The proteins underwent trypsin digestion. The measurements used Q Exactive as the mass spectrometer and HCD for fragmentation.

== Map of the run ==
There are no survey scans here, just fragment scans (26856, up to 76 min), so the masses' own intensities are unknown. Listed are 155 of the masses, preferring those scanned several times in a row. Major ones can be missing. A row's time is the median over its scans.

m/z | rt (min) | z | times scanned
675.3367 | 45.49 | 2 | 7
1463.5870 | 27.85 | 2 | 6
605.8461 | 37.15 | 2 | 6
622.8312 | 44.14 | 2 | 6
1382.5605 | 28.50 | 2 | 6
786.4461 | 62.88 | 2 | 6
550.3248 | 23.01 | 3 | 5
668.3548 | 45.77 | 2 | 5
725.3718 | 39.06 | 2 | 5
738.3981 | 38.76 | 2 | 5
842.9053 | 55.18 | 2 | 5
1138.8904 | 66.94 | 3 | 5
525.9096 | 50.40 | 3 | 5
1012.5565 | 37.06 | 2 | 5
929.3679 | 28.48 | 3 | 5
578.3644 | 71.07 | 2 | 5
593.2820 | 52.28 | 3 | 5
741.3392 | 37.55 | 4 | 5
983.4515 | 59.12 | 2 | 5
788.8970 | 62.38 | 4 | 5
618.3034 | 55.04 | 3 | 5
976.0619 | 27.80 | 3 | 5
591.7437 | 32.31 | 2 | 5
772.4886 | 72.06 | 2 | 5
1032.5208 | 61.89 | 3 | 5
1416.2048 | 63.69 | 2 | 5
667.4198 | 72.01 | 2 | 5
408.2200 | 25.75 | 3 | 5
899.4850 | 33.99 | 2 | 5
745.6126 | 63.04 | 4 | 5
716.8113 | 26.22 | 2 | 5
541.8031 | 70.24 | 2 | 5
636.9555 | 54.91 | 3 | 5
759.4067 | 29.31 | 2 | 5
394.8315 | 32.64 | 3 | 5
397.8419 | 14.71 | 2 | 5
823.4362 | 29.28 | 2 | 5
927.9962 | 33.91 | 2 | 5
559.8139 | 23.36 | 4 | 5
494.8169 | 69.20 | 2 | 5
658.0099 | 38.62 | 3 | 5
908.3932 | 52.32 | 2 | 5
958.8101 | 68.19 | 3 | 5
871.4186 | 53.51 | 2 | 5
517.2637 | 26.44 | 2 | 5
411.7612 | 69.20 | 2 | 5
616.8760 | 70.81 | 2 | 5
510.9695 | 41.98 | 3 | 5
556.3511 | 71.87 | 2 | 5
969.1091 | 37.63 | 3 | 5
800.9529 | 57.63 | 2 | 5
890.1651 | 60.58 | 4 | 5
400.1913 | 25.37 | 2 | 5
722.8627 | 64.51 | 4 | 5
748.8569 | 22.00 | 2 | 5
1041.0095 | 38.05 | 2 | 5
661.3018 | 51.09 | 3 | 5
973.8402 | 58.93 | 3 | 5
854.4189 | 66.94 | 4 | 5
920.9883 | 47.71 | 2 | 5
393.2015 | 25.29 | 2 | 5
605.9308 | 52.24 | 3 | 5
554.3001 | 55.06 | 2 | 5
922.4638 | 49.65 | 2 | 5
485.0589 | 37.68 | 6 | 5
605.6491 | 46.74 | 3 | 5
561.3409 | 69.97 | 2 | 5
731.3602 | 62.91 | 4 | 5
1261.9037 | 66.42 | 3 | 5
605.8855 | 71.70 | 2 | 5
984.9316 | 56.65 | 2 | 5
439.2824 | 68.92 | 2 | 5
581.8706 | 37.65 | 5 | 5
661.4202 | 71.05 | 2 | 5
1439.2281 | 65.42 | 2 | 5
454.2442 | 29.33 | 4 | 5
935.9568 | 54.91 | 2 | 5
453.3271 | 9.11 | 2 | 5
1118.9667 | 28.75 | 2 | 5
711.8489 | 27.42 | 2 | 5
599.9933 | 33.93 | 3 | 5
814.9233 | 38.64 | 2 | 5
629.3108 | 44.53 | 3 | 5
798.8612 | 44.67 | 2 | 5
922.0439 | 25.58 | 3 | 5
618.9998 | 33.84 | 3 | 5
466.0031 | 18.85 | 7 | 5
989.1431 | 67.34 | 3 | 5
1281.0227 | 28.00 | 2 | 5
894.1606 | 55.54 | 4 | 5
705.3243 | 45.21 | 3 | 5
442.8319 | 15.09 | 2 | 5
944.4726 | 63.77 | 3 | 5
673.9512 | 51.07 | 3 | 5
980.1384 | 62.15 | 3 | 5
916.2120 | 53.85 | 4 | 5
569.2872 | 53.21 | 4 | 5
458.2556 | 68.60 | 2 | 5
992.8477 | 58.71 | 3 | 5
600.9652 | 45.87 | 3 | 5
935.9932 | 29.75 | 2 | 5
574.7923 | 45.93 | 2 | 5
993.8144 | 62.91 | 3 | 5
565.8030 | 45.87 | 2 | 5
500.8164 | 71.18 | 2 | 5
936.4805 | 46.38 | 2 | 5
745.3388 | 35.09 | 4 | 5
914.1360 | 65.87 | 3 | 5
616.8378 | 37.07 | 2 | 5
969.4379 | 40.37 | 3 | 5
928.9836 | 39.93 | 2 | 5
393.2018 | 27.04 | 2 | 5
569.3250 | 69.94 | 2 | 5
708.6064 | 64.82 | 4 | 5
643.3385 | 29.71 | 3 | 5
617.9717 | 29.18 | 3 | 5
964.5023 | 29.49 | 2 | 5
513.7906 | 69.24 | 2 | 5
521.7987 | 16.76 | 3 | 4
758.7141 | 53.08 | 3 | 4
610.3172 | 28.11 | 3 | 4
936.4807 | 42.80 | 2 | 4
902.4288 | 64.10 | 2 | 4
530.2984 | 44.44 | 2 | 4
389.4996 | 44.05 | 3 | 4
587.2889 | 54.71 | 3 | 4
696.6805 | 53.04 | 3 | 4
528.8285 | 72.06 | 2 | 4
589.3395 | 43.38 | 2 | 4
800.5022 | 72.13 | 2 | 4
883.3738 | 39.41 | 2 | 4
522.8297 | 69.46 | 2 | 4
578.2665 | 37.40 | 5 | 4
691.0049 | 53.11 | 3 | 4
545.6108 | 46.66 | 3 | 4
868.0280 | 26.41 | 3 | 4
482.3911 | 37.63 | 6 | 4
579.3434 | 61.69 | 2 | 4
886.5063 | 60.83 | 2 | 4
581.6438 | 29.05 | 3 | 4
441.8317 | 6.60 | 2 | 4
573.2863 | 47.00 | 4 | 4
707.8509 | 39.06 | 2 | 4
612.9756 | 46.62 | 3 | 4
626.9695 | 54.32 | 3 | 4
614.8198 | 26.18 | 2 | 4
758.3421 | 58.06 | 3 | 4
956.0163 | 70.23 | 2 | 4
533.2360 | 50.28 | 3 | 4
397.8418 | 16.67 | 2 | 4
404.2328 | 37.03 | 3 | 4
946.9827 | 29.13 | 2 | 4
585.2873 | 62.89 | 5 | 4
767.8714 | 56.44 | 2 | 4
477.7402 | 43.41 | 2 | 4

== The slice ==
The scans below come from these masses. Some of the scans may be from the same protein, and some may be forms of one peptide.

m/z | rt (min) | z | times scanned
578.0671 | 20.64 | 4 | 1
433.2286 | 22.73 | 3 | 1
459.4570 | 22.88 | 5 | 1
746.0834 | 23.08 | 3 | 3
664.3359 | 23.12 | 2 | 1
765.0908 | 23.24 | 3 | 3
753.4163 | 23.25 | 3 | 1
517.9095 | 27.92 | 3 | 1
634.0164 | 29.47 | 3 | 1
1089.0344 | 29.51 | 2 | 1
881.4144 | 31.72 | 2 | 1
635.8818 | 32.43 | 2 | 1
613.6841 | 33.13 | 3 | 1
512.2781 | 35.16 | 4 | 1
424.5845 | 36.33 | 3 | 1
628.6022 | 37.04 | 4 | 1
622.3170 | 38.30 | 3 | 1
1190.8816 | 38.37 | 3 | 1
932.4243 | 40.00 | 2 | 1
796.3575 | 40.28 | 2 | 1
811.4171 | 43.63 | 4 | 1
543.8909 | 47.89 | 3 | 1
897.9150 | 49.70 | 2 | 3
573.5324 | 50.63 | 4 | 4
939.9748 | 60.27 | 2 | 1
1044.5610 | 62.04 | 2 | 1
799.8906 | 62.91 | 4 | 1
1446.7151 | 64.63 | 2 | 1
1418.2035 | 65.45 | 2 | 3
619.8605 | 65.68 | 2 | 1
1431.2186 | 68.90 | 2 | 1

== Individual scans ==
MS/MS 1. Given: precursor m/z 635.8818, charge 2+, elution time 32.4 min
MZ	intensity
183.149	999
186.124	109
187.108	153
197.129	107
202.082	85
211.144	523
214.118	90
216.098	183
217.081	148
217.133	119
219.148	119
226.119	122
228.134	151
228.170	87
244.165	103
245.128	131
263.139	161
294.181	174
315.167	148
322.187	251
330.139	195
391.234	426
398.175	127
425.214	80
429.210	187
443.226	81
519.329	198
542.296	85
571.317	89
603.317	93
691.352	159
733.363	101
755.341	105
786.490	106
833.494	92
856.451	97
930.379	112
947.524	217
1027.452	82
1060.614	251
Fragment assignments:
ion	m/z
y2+ +FK	294.181
y3+ +P	391.234
y4+ +K	519.329
y7+ +SQV	833.494
y8+ +N	947.524
y9+ +I	1060.614
b2+ +PI	211.144
a2+	183.149
int(NS)	202.082
int(SQ)	216.098
int(PF-CO)	217.133
int(IN)	228.134
int(VK)	228.170
int(PF)	245.128
int(INS)	315.167
int(NSQ)	330.139
int(NSQV)	429.210
int(INSQ)	443.226
Proposed peptides:
1. PIINSQVKPFK | 0.99

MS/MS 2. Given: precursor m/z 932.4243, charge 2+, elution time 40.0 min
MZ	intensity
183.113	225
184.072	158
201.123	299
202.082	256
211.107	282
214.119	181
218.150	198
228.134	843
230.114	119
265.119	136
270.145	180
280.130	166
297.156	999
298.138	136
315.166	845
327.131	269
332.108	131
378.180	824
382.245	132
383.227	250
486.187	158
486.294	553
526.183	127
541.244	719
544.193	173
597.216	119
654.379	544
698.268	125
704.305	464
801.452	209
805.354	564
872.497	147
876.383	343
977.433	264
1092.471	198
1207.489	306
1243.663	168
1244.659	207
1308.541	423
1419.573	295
Fragment assignments:
ion	m/z
y2+ +AK	218.150
y3+ +C[+57.0215]	378.180
y4+ +Y	541.244
y5+ +Y	704.305
y6+ +T	805.354
y7+ +A	876.383
y8+ +T	977.433
y9+ +D	1092.471
y10+ +D	1207.489
y11+ +T	1308.541
b2+ +LN	228.134
b3+ +S	315.166
y2-NH3+	201.123
y12-NH3+	1419.573
b2-NH3+	211.107
b3-H2O+	297.156
b3-NH3+	298.138
int(NS-H2O)	184.072
int(NS)	202.082
int(QT)	230.114
int(TY)	265.119
int(YY)	327.131
int(TDD)	332.108
Proposed peptides:
1. LNSLQTDDTATYYC[+57.0215]AK | 0.99

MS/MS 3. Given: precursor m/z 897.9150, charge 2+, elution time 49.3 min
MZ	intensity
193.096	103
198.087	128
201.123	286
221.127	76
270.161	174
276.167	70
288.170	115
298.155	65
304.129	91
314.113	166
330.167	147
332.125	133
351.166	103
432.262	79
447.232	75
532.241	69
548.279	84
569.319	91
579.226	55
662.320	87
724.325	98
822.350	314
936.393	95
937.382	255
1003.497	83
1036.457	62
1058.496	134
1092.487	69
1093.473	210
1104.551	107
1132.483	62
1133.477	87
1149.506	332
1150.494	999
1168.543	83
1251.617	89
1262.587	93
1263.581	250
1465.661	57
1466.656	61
Fragment assignments:
ion	m/z
y3+ +WVK	432.262
y4+ +H	569.319
y9+	1168.543
y8-CH4SO+	1003.497
y9-CH4SO+	1104.551
y10-CH4SO+	1251.617
b3-H2O+	198.087
Proposed peptides:
1. ASGYTFTSYTM[+15.9949]HWVK | 0.60
2. something unlisted | 0.40

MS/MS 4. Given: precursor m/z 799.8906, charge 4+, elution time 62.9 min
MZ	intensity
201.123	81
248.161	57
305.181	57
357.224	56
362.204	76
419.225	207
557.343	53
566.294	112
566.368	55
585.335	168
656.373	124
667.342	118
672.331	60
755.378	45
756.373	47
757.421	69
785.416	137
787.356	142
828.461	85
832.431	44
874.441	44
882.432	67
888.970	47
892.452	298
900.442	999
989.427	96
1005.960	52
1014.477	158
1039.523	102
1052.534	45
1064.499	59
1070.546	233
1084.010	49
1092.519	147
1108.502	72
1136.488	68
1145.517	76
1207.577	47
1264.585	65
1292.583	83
Fragment assignments:
ion	m/z
y2+ +TK	248.161
y3+ +G	305.181
y4+ +G	362.204
y5+ +G	419.225
y6+ +F	566.294
y7+ +T	667.342
y18++	1014.477
y20++ +GV	1092.519
b2+ +IS	201.123
b3+ +R	357.224
b5+ +VE	585.335
b6+ +A	656.373
b7+ +E	785.416
b8+ +D	900.442
b10+ +LG	1070.546
y18-NH3++	1005.960
b8-H2O+	882.432
b10-H2O+	1052.534
a5+	557.343
a7+	757.421
Proposed peptides:
1. ISRVEAEDLGVYFC[+57.0215]SQSTH[+57.0215]VPPTFGGGTK | 0.60
2. something unlisted | 0.40

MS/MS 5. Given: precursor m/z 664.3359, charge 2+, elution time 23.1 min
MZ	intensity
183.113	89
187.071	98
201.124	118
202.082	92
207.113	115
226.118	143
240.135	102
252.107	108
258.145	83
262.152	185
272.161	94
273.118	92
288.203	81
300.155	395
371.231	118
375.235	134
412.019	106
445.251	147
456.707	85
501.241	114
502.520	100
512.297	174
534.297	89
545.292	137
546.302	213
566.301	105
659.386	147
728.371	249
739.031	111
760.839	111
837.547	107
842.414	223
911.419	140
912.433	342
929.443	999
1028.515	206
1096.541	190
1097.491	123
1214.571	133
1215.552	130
Fragment assignments:
ion	m/z
y2+ +LR	288.203
y3+ +S	375.235
y4+ +H	512.297
y6+ +SE	728.371
y7+ +N	842.414
y8+ +S	929.443
y9+ +V	1028.515
y11+ +GE	1214.571
b3+ +LGE	300.155
y8-NH3++	456.707
a3+	272.161
int(SL-H2O)	183.113
int(GE)	187.071
int(SL)	201.124
int(SN)	202.082
Proposed peptides:
1. LGEVSNSEHSLR | 0.99

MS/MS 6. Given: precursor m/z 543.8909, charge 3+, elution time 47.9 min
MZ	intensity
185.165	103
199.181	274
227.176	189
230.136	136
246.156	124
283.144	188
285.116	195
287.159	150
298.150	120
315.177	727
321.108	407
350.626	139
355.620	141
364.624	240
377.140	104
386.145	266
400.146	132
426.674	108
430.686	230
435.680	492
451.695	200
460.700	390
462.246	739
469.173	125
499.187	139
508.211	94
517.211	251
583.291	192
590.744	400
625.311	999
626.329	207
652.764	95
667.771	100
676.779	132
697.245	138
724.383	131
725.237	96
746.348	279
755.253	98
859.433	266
Fragment assignments:
ion	m/z
y2+ +AR	246.156
Proposed peptides:
1. SLASEDSAVYYC[+57.0215]AR + a calcium ion in place of two protons (+37.947 Da) (site open) | 0.25
2. something unlisted | 0.75

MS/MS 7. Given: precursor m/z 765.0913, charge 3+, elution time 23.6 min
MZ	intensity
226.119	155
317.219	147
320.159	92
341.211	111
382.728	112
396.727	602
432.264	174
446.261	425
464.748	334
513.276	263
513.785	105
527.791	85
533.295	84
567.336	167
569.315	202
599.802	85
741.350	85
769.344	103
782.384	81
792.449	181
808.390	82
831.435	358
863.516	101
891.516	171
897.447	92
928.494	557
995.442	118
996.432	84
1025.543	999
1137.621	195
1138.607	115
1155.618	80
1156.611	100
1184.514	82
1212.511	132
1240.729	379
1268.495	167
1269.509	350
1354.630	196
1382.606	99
Fragment assignments:
ion	m/z
y7+	831.435
y8+ +P	928.494
y8++	464.748
y9+ +P	1025.543
y9++	513.276
b5+	567.336
b7+ +PQ	792.449
b7++	396.727
b8+ +V	891.516
b8++	446.261
b9++ +Y	527.791
b10+ +T	1155.618
b10-H2O+	1137.621
b10-H2O++	569.315
a8+	863.516
int(PQ)	226.119
Proposed peptides:
1. GRPK[+57.0215]APQVYTIPPPKEQMAK | 0.20
2. [+57.0215]-GRPKAPQVYTIPPPKEQMAK | 0.15
3. something unlisted | 0.65
These differ only in where the modification sits.

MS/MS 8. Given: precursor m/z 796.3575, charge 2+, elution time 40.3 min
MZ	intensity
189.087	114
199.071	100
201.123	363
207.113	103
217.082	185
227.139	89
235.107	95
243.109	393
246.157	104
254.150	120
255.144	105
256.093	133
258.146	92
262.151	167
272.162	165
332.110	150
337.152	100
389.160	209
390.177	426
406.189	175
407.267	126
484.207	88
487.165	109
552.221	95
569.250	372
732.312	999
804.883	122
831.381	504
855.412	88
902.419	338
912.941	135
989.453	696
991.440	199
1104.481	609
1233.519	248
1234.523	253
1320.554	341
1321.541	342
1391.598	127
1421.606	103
Fragment assignments:
ion	m/z
y2+ +AR	246.157
y3+ +C[+57.0215]	406.189
y4+ +Y	569.250
y5+ +Y	732.312
y6+ +V	831.381
y7+ +A	902.419
y8+ +S	989.453
y9+ +D	1104.481
y10+ +E	1233.519
y11+ +S	1320.554
y12+ +A	1391.598
b2+ +SL	201.123
b3+ +A	272.162
y3-NH3+	389.160
y4-NH3+	552.221
b3-H2O+	254.150
int(SE-CO)	189.087
int(SE-H2O)	199.071
int(SE)	217.082
int(SAV)	258.146
int(SED)	332.110
int(YYC[+57.0215])	487.165
y10+ M+1	1234.523
Proposed peptides:
1. SLASEDSAVYYC[+57.0215]AR | 0.99

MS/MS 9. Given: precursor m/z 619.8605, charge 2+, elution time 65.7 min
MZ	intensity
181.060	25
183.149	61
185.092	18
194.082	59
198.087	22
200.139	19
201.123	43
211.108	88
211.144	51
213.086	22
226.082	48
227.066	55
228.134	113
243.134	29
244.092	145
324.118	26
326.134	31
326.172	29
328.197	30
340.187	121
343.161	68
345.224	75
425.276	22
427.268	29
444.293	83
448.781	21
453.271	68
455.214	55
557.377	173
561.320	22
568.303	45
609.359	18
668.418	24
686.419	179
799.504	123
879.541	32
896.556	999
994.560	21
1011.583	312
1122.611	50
Fragment assignments:
ion	m/z
y3+ +GLR	345.224
y4+ +V	444.293
y5+ +I	557.377
y6+ +E	686.419
y7+ +L	799.504
y8+ +P	896.556
y8++	448.781
y9+ +D	1011.583
b2+ +VQ	228.134
b3+ +D	343.161
y3-NH3+	328.197
y4-NH3+	427.268
y9-NH3+	994.560
y10-NH3+	1122.611
y10-H2O++	561.320
b2-NH3+	211.108
b3-NH3+	326.134
a2+	200.139
int(PL-CO)	183.149
int(DP-CO)	185.092
int(PL)	211.144
int(DP)	213.086
int(LE)	243.134
int(QD)	244.092
int(DPL)	326.172
int(PLE)	340.187
int(PLEI)	453.271
int(DPLE)	455.214
int(PLEIVG)	609.359
Proposed peptides:
1. VQDPLEIVGLR | 0.99

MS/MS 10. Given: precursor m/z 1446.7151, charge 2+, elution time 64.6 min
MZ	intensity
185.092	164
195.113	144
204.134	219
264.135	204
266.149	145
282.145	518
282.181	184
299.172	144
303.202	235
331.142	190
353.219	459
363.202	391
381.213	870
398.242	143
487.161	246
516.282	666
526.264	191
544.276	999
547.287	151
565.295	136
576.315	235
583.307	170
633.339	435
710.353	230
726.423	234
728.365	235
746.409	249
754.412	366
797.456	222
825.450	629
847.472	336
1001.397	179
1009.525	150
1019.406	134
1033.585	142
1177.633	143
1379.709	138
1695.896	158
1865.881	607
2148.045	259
Fragment assignments: no ion series assigned
Proposed peptides: no reliable match

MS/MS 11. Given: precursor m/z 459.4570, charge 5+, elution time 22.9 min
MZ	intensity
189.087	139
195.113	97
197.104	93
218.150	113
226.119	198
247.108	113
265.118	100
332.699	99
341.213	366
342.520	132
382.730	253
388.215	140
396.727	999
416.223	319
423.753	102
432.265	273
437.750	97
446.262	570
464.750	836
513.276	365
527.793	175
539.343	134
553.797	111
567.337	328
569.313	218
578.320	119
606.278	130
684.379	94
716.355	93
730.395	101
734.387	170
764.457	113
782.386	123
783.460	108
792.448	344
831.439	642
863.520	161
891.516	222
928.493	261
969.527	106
Fragment assignments:
ion	m/z
y2+ +AK	218.150
y6+	734.387
y7+ +P	831.439
y7++	416.223
y8+ +P	928.493
y8++	464.750
y9++ +P	513.276
y9+++	342.520
b5+	567.337
b6++ +P	332.699
b7+ +Q	792.448
b7++	396.727
b8+ +V	891.516
b8++	446.262
b9++ +Y	527.793
b10++ +T	578.320
b2-NH3+	197.104
b7-NH3++	388.215
b8-NH3++	437.750
b10-H2O++	569.313
a5+	539.343
a7+	764.457
a8+	863.520
int(PP)	195.113
int(PQ)	226.119
int(YT-H2O)	247.108
int(YT)	265.118
Proposed peptides:
1. GRPK[+57.0215]APQVYTIPPPKEQMAK | 0.60
2. [+57.0215]-GRPKAPQVYTIPPPKEQMAK | 0.10
3. something unlisted | 0.30
These differ only in where the modification sits.

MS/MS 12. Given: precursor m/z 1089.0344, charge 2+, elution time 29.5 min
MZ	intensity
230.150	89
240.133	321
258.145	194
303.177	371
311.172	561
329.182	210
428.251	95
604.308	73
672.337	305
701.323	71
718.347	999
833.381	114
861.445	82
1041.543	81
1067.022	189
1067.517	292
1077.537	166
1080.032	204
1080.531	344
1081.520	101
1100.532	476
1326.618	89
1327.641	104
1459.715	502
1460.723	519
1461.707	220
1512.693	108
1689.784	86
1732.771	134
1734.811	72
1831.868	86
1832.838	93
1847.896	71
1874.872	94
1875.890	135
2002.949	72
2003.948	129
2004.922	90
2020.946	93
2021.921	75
Fragment assignments:
ion	m/z
y3+ +AGR	303.177
y6+ +ATE	604.308
y7+ +N	718.347
y8+ +D	833.381
y11+ +PVA	1100.532
y13++ +SR	672.337
b2+ +[+43.0058]-IT	258.145
b3+ +A	329.182
b4+ +V	428.251
b10+	1077.537
b14+	1459.715
b18+	1874.872
b20+ +AG	2002.949
y7-NH3+	701.323
y15-NH3+	1512.693
y18-NH3+	1831.868
y20-NH3+	2003.948
b2-H2O+	240.133
b3-H2O+	311.172
a2+	230.150
precursor-H2O++	1080.032
precursor-H2O++ M+1	1080.531
b14+ M+1	1460.723
b18+ M+1	1875.890
Proposed peptides:
1. [+43.0058]-ITAVGYGESRPVADNATEAGR | 0.90

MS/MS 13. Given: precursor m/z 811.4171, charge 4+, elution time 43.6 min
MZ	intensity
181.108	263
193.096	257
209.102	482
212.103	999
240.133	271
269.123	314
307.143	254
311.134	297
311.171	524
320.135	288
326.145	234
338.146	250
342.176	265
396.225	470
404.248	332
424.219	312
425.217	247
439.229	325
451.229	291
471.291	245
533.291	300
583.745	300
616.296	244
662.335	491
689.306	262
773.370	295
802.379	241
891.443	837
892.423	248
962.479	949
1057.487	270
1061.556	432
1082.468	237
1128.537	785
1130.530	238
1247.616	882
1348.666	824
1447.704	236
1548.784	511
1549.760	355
Fragment assignments:
ion	m/z
y3+ +KEK	404.248
y4+ +E	533.291
y5+ +E	662.335
y7+ +TQ	891.443
y8+ +A	962.479
y9+ +V	1061.556
y11+ +GE	1247.616
y12+ +T	1348.666
y13+ +V	1447.704
y14+ +T	1548.784
y6-NH3+	773.370
b5-NH3+	424.219
int(NP)	212.103
int(GNP)	269.123
int(PNV)	311.171
int(NPN)	326.145
int(NVQ)	342.176
int(NPNV)	425.217
int(PNVQ)	439.229
Proposed peptides:
1. VGLGNPNVQTTVDGDKVTVTGEVATQEEKEK | 0.90

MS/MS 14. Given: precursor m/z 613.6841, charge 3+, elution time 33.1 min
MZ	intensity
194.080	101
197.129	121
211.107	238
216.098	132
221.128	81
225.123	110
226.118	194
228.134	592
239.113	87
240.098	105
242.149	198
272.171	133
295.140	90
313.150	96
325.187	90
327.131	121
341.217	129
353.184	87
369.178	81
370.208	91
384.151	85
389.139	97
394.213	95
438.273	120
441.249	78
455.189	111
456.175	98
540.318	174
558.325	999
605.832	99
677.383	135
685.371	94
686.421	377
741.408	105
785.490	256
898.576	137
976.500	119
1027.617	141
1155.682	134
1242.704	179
Fragment assignments:
ion	m/z
y6+	558.325
y7+ +K	686.421
y8+ +V	785.490
y9+ +L	898.576
y10+ +E	1027.617
y12+ +GA	1155.682
y13+ +S	1242.704
b2+ +VQ	228.134
b3+ +L	341.217
y6-H2O+	540.318
y15-NH3++	741.408
b2-NH3+	211.107
int(QS)	216.098
int(PGA)	226.118
int(QL)	242.149
int(PGAS)	313.150
int(QLQ)	370.208
Proposed peptides:
1. VQLQQSGAELVKPGASVK | 0.99

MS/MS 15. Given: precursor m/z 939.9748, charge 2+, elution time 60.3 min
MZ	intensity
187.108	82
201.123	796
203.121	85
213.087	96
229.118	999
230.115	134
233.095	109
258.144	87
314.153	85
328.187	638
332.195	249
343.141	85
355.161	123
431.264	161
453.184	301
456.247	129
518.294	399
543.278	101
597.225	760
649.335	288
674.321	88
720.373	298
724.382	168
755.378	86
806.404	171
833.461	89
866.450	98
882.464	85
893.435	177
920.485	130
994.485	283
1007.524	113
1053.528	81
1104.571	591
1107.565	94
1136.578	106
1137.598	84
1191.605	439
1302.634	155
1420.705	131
Fragment assignments:
ion	m/z
y3+ +GQK	332.195
y4+ +V	431.264
y5+ +S	518.294
y6+ +M	649.335
y7+ +A	720.373
y8+ +L	833.461
y9+ +S	920.485
y10+ +S	1007.524
y11+ +P	1104.571
y12+ +S	1191.605
y14+ +TQ	1420.705
y17++ +IVM	882.464
b2+ +DI	229.118
b3+ +V	328.187
y2-NH3+	258.144
y13-NH3+	1302.634
a2+	201.123
int(SV)	187.108
int(TQ)	230.115
int(MT)	233.095
int(PSSLA)	456.247
Proposed peptides:
1. DIVMTQSPSSLAMSVGQK | 0.99

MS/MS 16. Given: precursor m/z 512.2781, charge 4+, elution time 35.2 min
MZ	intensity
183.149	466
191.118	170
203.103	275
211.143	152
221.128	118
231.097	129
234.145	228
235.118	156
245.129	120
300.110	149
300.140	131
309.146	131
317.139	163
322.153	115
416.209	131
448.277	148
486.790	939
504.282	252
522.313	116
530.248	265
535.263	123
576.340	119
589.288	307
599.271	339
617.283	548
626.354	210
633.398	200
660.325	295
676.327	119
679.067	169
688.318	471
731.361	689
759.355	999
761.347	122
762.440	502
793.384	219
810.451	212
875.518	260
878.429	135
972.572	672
Fragment assignments:
ion	m/z
y2+ +SK	234.145
y4+ +TI	448.277
y5+ +K[+57.0215]	633.398
y6+ +E	762.440
y7+ +I	875.518
y8+ +P	972.572
y8++	486.790
y9++ +A	522.313
b2+ +C[+57.0215]R	317.139
b3+ +V	416.209
b4+ +N	530.248
b5+ +S	617.283
b5++	309.146
b6+ +A	688.318
b7+ +A	759.355
b2-NH3+	300.110
b5-H2O+	599.271
b5-H2O++	300.140
a5+	589.288
a6+	660.325
a7+	731.361
int(PI-CO)	183.149
int(PI)	211.143
int(FP)	245.129
int(PIEK[+57.0215]T)	626.354
Proposed peptides:
1. C[+57.0215]RVNSAAFPAPIEK[+57.0215]TISK | 0.90

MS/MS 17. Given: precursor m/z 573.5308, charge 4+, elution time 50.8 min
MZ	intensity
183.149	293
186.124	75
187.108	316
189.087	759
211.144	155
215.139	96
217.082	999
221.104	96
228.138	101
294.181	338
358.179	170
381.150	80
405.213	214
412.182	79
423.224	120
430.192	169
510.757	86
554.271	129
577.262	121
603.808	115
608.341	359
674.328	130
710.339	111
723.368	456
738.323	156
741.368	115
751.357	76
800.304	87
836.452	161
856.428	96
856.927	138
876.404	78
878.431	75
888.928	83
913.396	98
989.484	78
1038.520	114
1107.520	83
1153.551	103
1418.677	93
Fragment assignments: no ion series assigned
Proposed peptides: unknown

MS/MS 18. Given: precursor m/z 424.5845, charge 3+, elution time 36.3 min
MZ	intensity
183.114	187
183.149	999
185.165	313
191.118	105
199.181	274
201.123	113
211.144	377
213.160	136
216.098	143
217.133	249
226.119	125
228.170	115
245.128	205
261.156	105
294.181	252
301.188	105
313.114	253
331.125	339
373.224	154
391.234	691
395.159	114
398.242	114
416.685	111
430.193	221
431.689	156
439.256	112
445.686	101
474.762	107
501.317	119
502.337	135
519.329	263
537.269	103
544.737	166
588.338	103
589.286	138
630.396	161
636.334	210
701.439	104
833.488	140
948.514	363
Compared with scan 1, the neutral mass is about 0.98 Da heavier. Shared peaks include that scan's b2+, y2+, y3+, y4+ and y7+. Shifted by that mass: that scan's y8+ to 948.514.
Fragment assignments:
ion	m/z
y2+ +FK	294.181
y3+ +P	391.234
y4+ +K	519.329
y7+ +SQV	833.488
y8+ +N[+0.9840]	948.514
y8++	474.762
b2+ +PI	211.144
b4+ +IN[+0.9840]	439.256
y3-H2O+	373.224
y4-H2O+	501.317
y5-NH3++	301.188
b6-H2O+	636.334
a2+	183.149
int(SQ)	216.098
int(PF-CO)	217.133
int(VK)	228.170
int(PF)	245.128
int(N[+0.9840]SQ-H2O)	313.114
int(N[+0.9840]SQ)	331.125
int(N[+0.9840]SQV)	430.193
Proposed peptides:
1. PIIN[+0.9840]SQVKPFK | 0.99

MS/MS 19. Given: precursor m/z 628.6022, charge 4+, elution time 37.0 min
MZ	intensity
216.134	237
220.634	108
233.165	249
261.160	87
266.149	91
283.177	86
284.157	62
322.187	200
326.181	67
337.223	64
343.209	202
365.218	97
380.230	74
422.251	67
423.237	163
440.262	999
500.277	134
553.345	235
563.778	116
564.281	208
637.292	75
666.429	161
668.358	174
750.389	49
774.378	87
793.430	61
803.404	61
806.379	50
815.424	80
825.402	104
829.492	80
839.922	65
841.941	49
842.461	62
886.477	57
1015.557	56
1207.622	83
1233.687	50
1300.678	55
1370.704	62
Fragment assignments:
ion	m/z
y3+ +PAR	343.209
y4+ +P	440.262
y4++	220.634
y5+ +L	553.345
y6+ +L	666.429
y7+ +Y	829.492
b2+ +FI	261.160
y3-NH3+	326.181
y4-H2O+	422.251
y4-NH3+	423.237
b11-H2O+	1300.678
a2+	233.165
int(SK)	216.134
int(PPA)	266.149
int(PPAV)	365.218
Proposed peptides:
1. FISKPN[+0.9840]EVHKHPPAVYLLPPAR | 0.70
2. something unlisted | 0.30

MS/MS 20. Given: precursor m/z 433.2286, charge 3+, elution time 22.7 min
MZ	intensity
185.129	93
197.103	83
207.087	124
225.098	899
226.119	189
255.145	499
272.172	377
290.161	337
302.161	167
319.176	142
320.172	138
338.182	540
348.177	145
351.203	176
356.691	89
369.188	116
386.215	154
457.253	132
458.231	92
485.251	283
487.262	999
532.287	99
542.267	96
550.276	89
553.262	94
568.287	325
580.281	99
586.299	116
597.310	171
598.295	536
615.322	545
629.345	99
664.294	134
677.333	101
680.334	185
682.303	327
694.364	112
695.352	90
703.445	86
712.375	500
Fragment assignments:
ion	m/z
y2+ +PR	272.172
y3+ +N	386.215
y4+ +T	487.262
y5+ +Q	615.322
y6+ +P	712.375
y6++	356.691
b2+ +HS	225.098
b3+ +I	338.182
b4+ +F	485.251
b5+ +T	586.299
y2-NH3+	255.145
y3-NH3+	369.188
y5-H2O+	597.310
y5-NH3+	598.295
y6-H2O+	694.364
y6-NH3+	695.352
y6-NH3++	348.177
b2-H2O+	207.087
b3-H2O+	320.172
b5-H2O+	568.287
a2+	197.103
a4+	457.253
int(PQ)	226.119
Proposed peptides:
1. HSIFTPQTNPR | 0.99

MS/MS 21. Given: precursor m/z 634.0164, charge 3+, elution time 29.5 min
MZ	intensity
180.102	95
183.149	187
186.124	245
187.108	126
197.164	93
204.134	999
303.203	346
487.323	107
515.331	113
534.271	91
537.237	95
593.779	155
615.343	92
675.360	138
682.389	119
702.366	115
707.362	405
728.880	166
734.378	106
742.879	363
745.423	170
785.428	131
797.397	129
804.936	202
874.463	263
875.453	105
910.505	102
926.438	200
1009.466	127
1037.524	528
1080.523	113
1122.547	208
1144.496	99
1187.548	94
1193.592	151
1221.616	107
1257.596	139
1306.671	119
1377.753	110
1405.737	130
Fragment assignments:
ion	m/z
y2+ +GK	204.134
y3+ +V	303.203
y5+ +AL	487.323
y9+	874.463
b13++	707.362
b14++ +A	742.879
y2-H2O+	186.124
y2-NH3+	187.108
Proposed peptides:
1. KVLM[+15.9949]EGVRPSNADALVGK | 0.90

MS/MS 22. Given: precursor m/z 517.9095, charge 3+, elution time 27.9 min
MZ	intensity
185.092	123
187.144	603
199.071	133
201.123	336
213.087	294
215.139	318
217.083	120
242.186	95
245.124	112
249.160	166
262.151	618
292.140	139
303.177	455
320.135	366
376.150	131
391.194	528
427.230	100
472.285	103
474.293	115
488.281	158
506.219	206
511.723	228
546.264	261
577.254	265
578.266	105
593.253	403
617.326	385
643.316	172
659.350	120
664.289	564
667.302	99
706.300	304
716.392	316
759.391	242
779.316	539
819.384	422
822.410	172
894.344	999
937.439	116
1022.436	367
Fragment assignments:
ion	m/z
y2+ +SR	262.151
y3+ +E	391.194
y4+ +D	506.219
y5+ +S	593.253
y6+ +A	664.289
y7+ +D	779.316
y8+ +D	894.344
y9+ +K	1022.436
y9++	511.723
b2+ +SL	201.123
y2-NH3+	245.124
y12-H2O++	667.302
int(ES-H2O)	199.071
int(ES)	217.083
int(LK)	242.186
Proposed peptides:
1. SLESLKDDASDESR | 0.99

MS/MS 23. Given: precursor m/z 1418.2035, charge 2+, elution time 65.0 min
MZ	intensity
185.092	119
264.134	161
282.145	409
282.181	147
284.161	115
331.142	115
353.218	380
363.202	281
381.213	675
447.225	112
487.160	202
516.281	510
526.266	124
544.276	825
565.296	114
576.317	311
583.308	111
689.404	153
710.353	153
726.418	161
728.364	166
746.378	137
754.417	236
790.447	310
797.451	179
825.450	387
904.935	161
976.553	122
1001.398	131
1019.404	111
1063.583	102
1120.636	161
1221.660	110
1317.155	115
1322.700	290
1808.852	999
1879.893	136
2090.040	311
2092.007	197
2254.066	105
Fragment assignments:
ion	m/z
y5+	576.317
y6+ +L	689.404
y7+ +T	790.447
y9+ +SV	976.553
y10+ +S	1063.583
y12+ +TG	1221.660
y13+ +T	1322.700
y18+	1808.852
y18++	904.935
y19+ +A	1879.893
y21+ +PL	2090.040
y26++	1317.155
b6+	583.308
b7+ +Y	746.378
y14-H2O++	710.353
b2-H2O+	185.092
b3-H2O+	282.145
b6-H2O+	565.296
b7-H2O+	728.364
int(PLA)	282.181
int(PSV)	284.161
int(LGC[+57.0215])	331.142
int(PPSV)	381.213
int(PSVY)	447.225
int(PGC[+57.0215]GD)	487.160
int(PPSVY)	544.276
Proposed peptides:
1. TTPPSVYPLAPGC[+57.0215]GDTTGSSVTLGC[+57.0215]LVK | 0.90

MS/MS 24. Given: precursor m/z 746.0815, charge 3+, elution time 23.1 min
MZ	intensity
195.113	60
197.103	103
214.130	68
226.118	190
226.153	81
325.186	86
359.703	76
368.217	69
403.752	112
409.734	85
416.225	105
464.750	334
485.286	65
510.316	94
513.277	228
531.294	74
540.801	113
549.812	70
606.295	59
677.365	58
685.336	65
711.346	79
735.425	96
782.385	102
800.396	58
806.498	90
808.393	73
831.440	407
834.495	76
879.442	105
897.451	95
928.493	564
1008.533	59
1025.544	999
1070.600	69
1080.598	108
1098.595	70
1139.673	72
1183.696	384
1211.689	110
Fragment assignments:
ion	m/z
y5+	606.295
y7+ +PK	831.440
y7++	416.225
y8+ +P	928.493
y8++	464.750
y9+ +P	1025.544
y9++	513.277
b2+ +GR	214.130
b5+ +PKA	510.316
b7+ +PQ	735.425
b7++	368.217
b8+ +V	834.495
b10++ +YT	549.812
b11+ +I	1211.689
b2-NH3+	197.103
b7-NH3++	359.703
b10-H2O+	1080.598
b10-H2O++	540.801
a8+	806.498
a11+	1183.696
int(PP)	195.113
int(PQ)	226.118
int(PK)	226.153
int(PQV)	325.186
int(PPPKEQ)	677.365
int(PKEQMA)	685.336
int(PPKEQM)	711.346
Proposed peptides:
1. GRPKAPQVYTIPPPKEQMAK | 0.90

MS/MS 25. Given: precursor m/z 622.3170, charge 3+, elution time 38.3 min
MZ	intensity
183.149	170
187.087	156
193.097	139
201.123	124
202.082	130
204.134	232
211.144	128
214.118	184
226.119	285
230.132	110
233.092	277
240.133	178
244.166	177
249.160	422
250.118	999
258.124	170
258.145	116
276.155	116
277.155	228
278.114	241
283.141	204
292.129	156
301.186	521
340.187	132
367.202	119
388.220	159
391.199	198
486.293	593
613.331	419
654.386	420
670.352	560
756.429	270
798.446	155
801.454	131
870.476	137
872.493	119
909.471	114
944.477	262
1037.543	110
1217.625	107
Fragment assignments:
ion	m/z
y1+ +K[+57.0215]	204.134
y2+ +P	301.186
y3+ +S	388.220
y6+ +PGQ	670.352
y7+ +K	798.446
y10+ +YQQ	1217.625
b2+ +NY	278.114
b3+ +L	391.199
y8-NH3+	909.471
y9-NH3+	1037.543
a2+	250.118
int(PGQ)	283.141
Proposed peptides:
1. NYLAWYQQKPGQSPK[+57.0215] | 0.60
2. NYLAWYQQK[+57.0215]PGQSPK | 0.05
3. something unlisted | 0.35
These differ only in where the modification sits.

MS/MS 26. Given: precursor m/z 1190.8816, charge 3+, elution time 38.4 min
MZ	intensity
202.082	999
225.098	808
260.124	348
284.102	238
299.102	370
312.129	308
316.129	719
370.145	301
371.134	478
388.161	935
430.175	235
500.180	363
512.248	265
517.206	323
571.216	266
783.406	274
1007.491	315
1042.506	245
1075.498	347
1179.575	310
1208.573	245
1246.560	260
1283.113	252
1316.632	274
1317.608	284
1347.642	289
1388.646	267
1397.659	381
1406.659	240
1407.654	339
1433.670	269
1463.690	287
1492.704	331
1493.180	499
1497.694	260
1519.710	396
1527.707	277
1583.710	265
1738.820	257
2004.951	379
Fragment assignments:
ion	m/z
y3+ +SPG	260.124
y10+	1042.506
y11+ +H	1179.575
y12+ +H	1316.632
y25++	1406.659
y26++ +N	1463.690
y28++ +AG	1527.707
b2+ +SN	202.082
b3+ +W	388.161
b4+ +E	517.206
y25-H2O++	1397.659
y29-NH3++	1583.710
b3-NH3+	371.134
b4-NH3+	500.180
b5-NH3+	571.216
int(SH)	225.098
int(SHS)	312.129
int(WE)	316.129
int(NWE)	430.175
Proposed peptides:
1. SNWEAGNTFTC[+57.0215]SVLHEGLHNHHTEKSLSHSPG | 0.90

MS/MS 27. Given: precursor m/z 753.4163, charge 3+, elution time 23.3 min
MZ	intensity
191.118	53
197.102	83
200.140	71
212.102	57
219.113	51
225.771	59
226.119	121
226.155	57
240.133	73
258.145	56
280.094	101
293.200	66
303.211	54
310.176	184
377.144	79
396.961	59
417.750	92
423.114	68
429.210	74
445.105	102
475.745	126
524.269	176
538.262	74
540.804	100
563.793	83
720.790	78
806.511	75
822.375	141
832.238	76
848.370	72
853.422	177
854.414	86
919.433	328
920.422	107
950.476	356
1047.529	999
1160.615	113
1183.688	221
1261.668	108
Fragment assignments:
ion	m/z
y7+	853.422
y8+ +P	950.476
y8++	475.745
y9+ +P	1047.529
y9++	524.269
y10+ +I	1160.615
y11+ +T	1261.668
b8++	417.750
y2-H2O+	200.140
b2-NH3+	197.102
b10-H2O++	540.804
int(PQ)	226.119
int(PK)	226.155
int(E[+21.9819]Q)	280.094
Proposed peptides:
1. GRPKAPQVYTIPPPKEQMAK plus a sodium ion in place of a proton (+21.982 Da), site not determined | 0.40
2. something unlisted | 0.60

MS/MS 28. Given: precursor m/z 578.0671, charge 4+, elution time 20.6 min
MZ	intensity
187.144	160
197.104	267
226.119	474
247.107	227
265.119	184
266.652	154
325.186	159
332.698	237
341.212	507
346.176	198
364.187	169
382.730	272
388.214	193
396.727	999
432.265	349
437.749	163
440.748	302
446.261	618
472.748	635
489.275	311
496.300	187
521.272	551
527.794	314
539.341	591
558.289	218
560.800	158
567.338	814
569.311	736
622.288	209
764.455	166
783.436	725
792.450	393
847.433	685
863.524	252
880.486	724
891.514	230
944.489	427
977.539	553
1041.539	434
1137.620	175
Fragment assignments:
ion	m/z
y5+	622.288
y7+ +PK	847.433
y8+ +P	944.489
y8++	472.748
y9+ +P	1041.539
y9++	521.272
b4+	496.300
b5+ +A	567.338
b6++ +P	332.698
b7+ +Q	792.450
b7++	396.727
b8+ +V	891.514
b8++	446.261
b9++ +Y	527.794
y5-CH4SO+	558.289
y7-CH4SO+	783.436
y8-CH4SO+	880.486
y8-CH4SO++	440.748
y9-CH4SO+	977.539
y9-CH4SO++	489.275
b2-NH3+	197.104
b7-NH3++	388.214
b8-NH3++	437.749
b10-H2O+	1137.620
b10-H2O++	569.311
a5+	539.341
a7+	764.455
a8+	863.524
int(PQ)	226.119
int(YT-H2O)	247.107
int(YT)	265.119
int(PQV)	325.186
int(VYT-H2O)	346.176
int(VYT)	364.187
Proposed peptides:
1. GRPK[+57.0215]APQVYTIPPPKEQM[+15.9949]AK | 0.65
2. [+57.0215]-GRPKAPQVYTIPPPKEQM[+15.9949]AK | 0.10
3. something unlisted | 0.25
These differ only in where the modification sits.

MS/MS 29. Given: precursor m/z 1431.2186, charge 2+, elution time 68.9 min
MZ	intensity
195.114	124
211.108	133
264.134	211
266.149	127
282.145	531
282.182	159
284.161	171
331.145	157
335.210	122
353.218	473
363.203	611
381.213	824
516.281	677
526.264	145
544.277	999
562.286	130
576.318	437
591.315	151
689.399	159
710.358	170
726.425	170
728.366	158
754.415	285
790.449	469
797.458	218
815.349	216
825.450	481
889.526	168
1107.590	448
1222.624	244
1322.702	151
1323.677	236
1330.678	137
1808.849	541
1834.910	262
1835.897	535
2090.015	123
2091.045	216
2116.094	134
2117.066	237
Fragment assignments:
ion	m/z
y5+	576.318
y6+ +L	689.399
y7+ +T	790.449
y8+ +V	889.526
y13+	1322.702
y18+	1808.849
y21+ +PLA	2090.015
y14-H2O++	710.358
b2-H2O+	211.108
b6-H2O+	591.315
int(PPS-H2O)	264.134
int(PSV-H2O)	266.149
int(PPS)	282.145
int(PLA)	282.182
int(PSV)	284.161
int(LGC[+57.0215])	331.145
int(PPSV)	381.213
int(PPSVY)	544.277
Proposed peptides:
1. [+26.0157]-TTPPSVYPLAPGC[+57.0215]GDTTGSSVTLGC[+57.0215]LVK | 0.25
2. something unlisted | 0.75

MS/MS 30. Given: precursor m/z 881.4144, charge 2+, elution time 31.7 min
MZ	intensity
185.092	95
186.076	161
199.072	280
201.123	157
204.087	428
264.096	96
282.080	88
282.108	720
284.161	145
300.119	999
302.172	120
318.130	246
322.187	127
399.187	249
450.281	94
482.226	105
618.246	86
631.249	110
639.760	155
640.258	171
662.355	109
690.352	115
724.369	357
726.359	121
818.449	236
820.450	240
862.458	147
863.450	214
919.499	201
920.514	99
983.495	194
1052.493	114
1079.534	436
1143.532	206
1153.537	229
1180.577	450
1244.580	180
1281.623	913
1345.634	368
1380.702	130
Fragment assignments:
ion	m/z
y3+ +FRK	450.281
y5+ +EM[+15.9949]	726.359
y8+ +TGV	983.495
y9+ +C[+57.0215]	1143.532
y10+ +T	1244.580
y11+ +T	1345.634
b3+ +DTT	318.130
y7-CH4SO+	818.449
y8-CH4SO+	919.499
y9-CH4SO+	1079.534
y10-CH4SO+	1180.577
y11-CH4SO+	1281.623
y12-CH4SO+	1380.702
b2-H2O+	199.072
b3-H2O+	300.119
b4-H2O+	399.187
int(TTV-H2O)	284.161
int(TTV)	302.172
Proposed peptides:
1. DTTVTTC[+57.0215]TGVEM[+15.9949]FRK | 0.99

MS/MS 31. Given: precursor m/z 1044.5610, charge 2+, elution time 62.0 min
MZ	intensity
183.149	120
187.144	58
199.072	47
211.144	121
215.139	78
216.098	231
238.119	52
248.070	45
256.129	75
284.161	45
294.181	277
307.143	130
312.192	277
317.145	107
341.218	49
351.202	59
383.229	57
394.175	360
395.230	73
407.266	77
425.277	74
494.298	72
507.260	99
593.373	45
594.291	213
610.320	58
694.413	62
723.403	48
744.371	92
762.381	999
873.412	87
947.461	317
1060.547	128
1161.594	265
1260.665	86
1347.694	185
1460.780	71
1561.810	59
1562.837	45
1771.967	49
Fragment assignments:
ion	m/z
y2+ +C[+57.0215]K	307.143
y3+ +S	394.175
y4+ +I	507.260
y5+ +S	594.291
y7+ +PA	762.381
y9+ +GQ	947.461
y10+ +I	1060.547
y11+ +T	1161.594
y12+ +V	1260.665
y13+ +S	1347.694
y14+ +L	1460.780
y17+ +PLT	1771.967
b3+ +TQS	317.145
y7-H2O+	744.371
y8-NH3+	873.412
b6-H2O+	610.320
b7-H2O+	723.403
int(PL-CO)	183.149
int(LT-CO)	187.144
int(PL)	211.144
int(LT)	215.139
int(QS)	216.098
int(PAS-H2O)	238.119
int(SC[+57.0215])	248.070
int(PAS)	256.129
int(PLT-H2O)	294.181
int(PLT)	312.192
int(PLTL)	425.277
Proposed peptides:
1. TQSPLTLSVTIGQPASISC[+57.0215]K | 0.99

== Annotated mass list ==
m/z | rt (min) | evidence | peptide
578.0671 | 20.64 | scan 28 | GRPK[+57.0215]APQVYTIPPPKEQM[+15.9949]AK (uncertain)
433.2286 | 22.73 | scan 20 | HSIFTPQTNPR
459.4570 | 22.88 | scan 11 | GRPK[+57.0215]APQVYTIPPPKEQMAK (uncertain)
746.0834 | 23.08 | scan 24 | GRPKAPQVYTIPPPKEQMAK
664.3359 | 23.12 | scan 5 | LGEVSNSEHSLR
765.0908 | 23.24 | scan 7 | GRPK[+57.0215]APQVYTIPPPKEQMAK (only a guess)
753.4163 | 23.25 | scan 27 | GRPKAPQVYTIPPPKEQMAK and a sodium ion in place of a proton (+21.982 Da), position not fixed by the fragments (only a guess)
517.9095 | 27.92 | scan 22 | SLESLKDDASDESR
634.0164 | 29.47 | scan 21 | KVLM[+15.9949]EGVRPSNADALVGK
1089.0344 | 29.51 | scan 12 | [+43.0058]-ITAVGYGESRPVADNATEAGR
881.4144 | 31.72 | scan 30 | DTTVTTC[+57.0215]TGVEM[+15.9949]FRK
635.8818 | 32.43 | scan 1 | PIINSQVKPFK
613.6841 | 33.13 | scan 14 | VQLQQSGAELVKPGASVK
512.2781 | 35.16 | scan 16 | C[+57.0215]RVNSAAFPAPIEK[+57.0215]TISK
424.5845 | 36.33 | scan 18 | PIIN[+0.9840]SQVKPFK
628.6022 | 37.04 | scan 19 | FISKPN[+0.9840]EVHKHPPAVYLLPPAR (uncertain)
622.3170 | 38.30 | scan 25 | NYLAWYQQKPGQSPK[+57.0215] (uncertain)
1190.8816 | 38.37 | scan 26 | SNWEAGNTFTC[+57.0215]SVLHEGLHNHHTEKSLSHSPG
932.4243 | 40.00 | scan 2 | LNSLQTDDTATYYC[+57.0215]AK
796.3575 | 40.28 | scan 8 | SLASEDSAVYYC[+57.0215]AR
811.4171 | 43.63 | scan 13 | VGLGNPNVQTTVDGDKVTVTGEVATQEEKEK
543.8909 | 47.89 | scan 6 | SLASEDSAVYYC[+57.0215]AR with a calcium ion in place of two protons (+37.947 Da); the site is not settled (only a guess)
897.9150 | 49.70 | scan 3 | ASGYTFTSYTM[+15.9949]HWVK (uncertain)
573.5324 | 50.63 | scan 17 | no label
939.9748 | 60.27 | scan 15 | DIVMTQSPSSLAMSVGQK
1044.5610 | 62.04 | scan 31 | TQSPLTLSVTIGQPASISC[+57.0215]K
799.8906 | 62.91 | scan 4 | ISRVEAEDLGVYFC[+57.0215]SQSTH[+57.0215]VPPTFGGGTK (uncertain)
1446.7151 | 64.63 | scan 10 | no label
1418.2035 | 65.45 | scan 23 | TTPPSVYPLAPGC[+57.0215]GDTTGSSVTLGC[+57.0215]LVK
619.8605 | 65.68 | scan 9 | VQDPLEIVGLR
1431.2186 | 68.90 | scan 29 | [+26.0157]-TTPPSVYPLAPGC[+57.0215]GDTTGSSVTLGC[+57.0215]LVK (only a guess)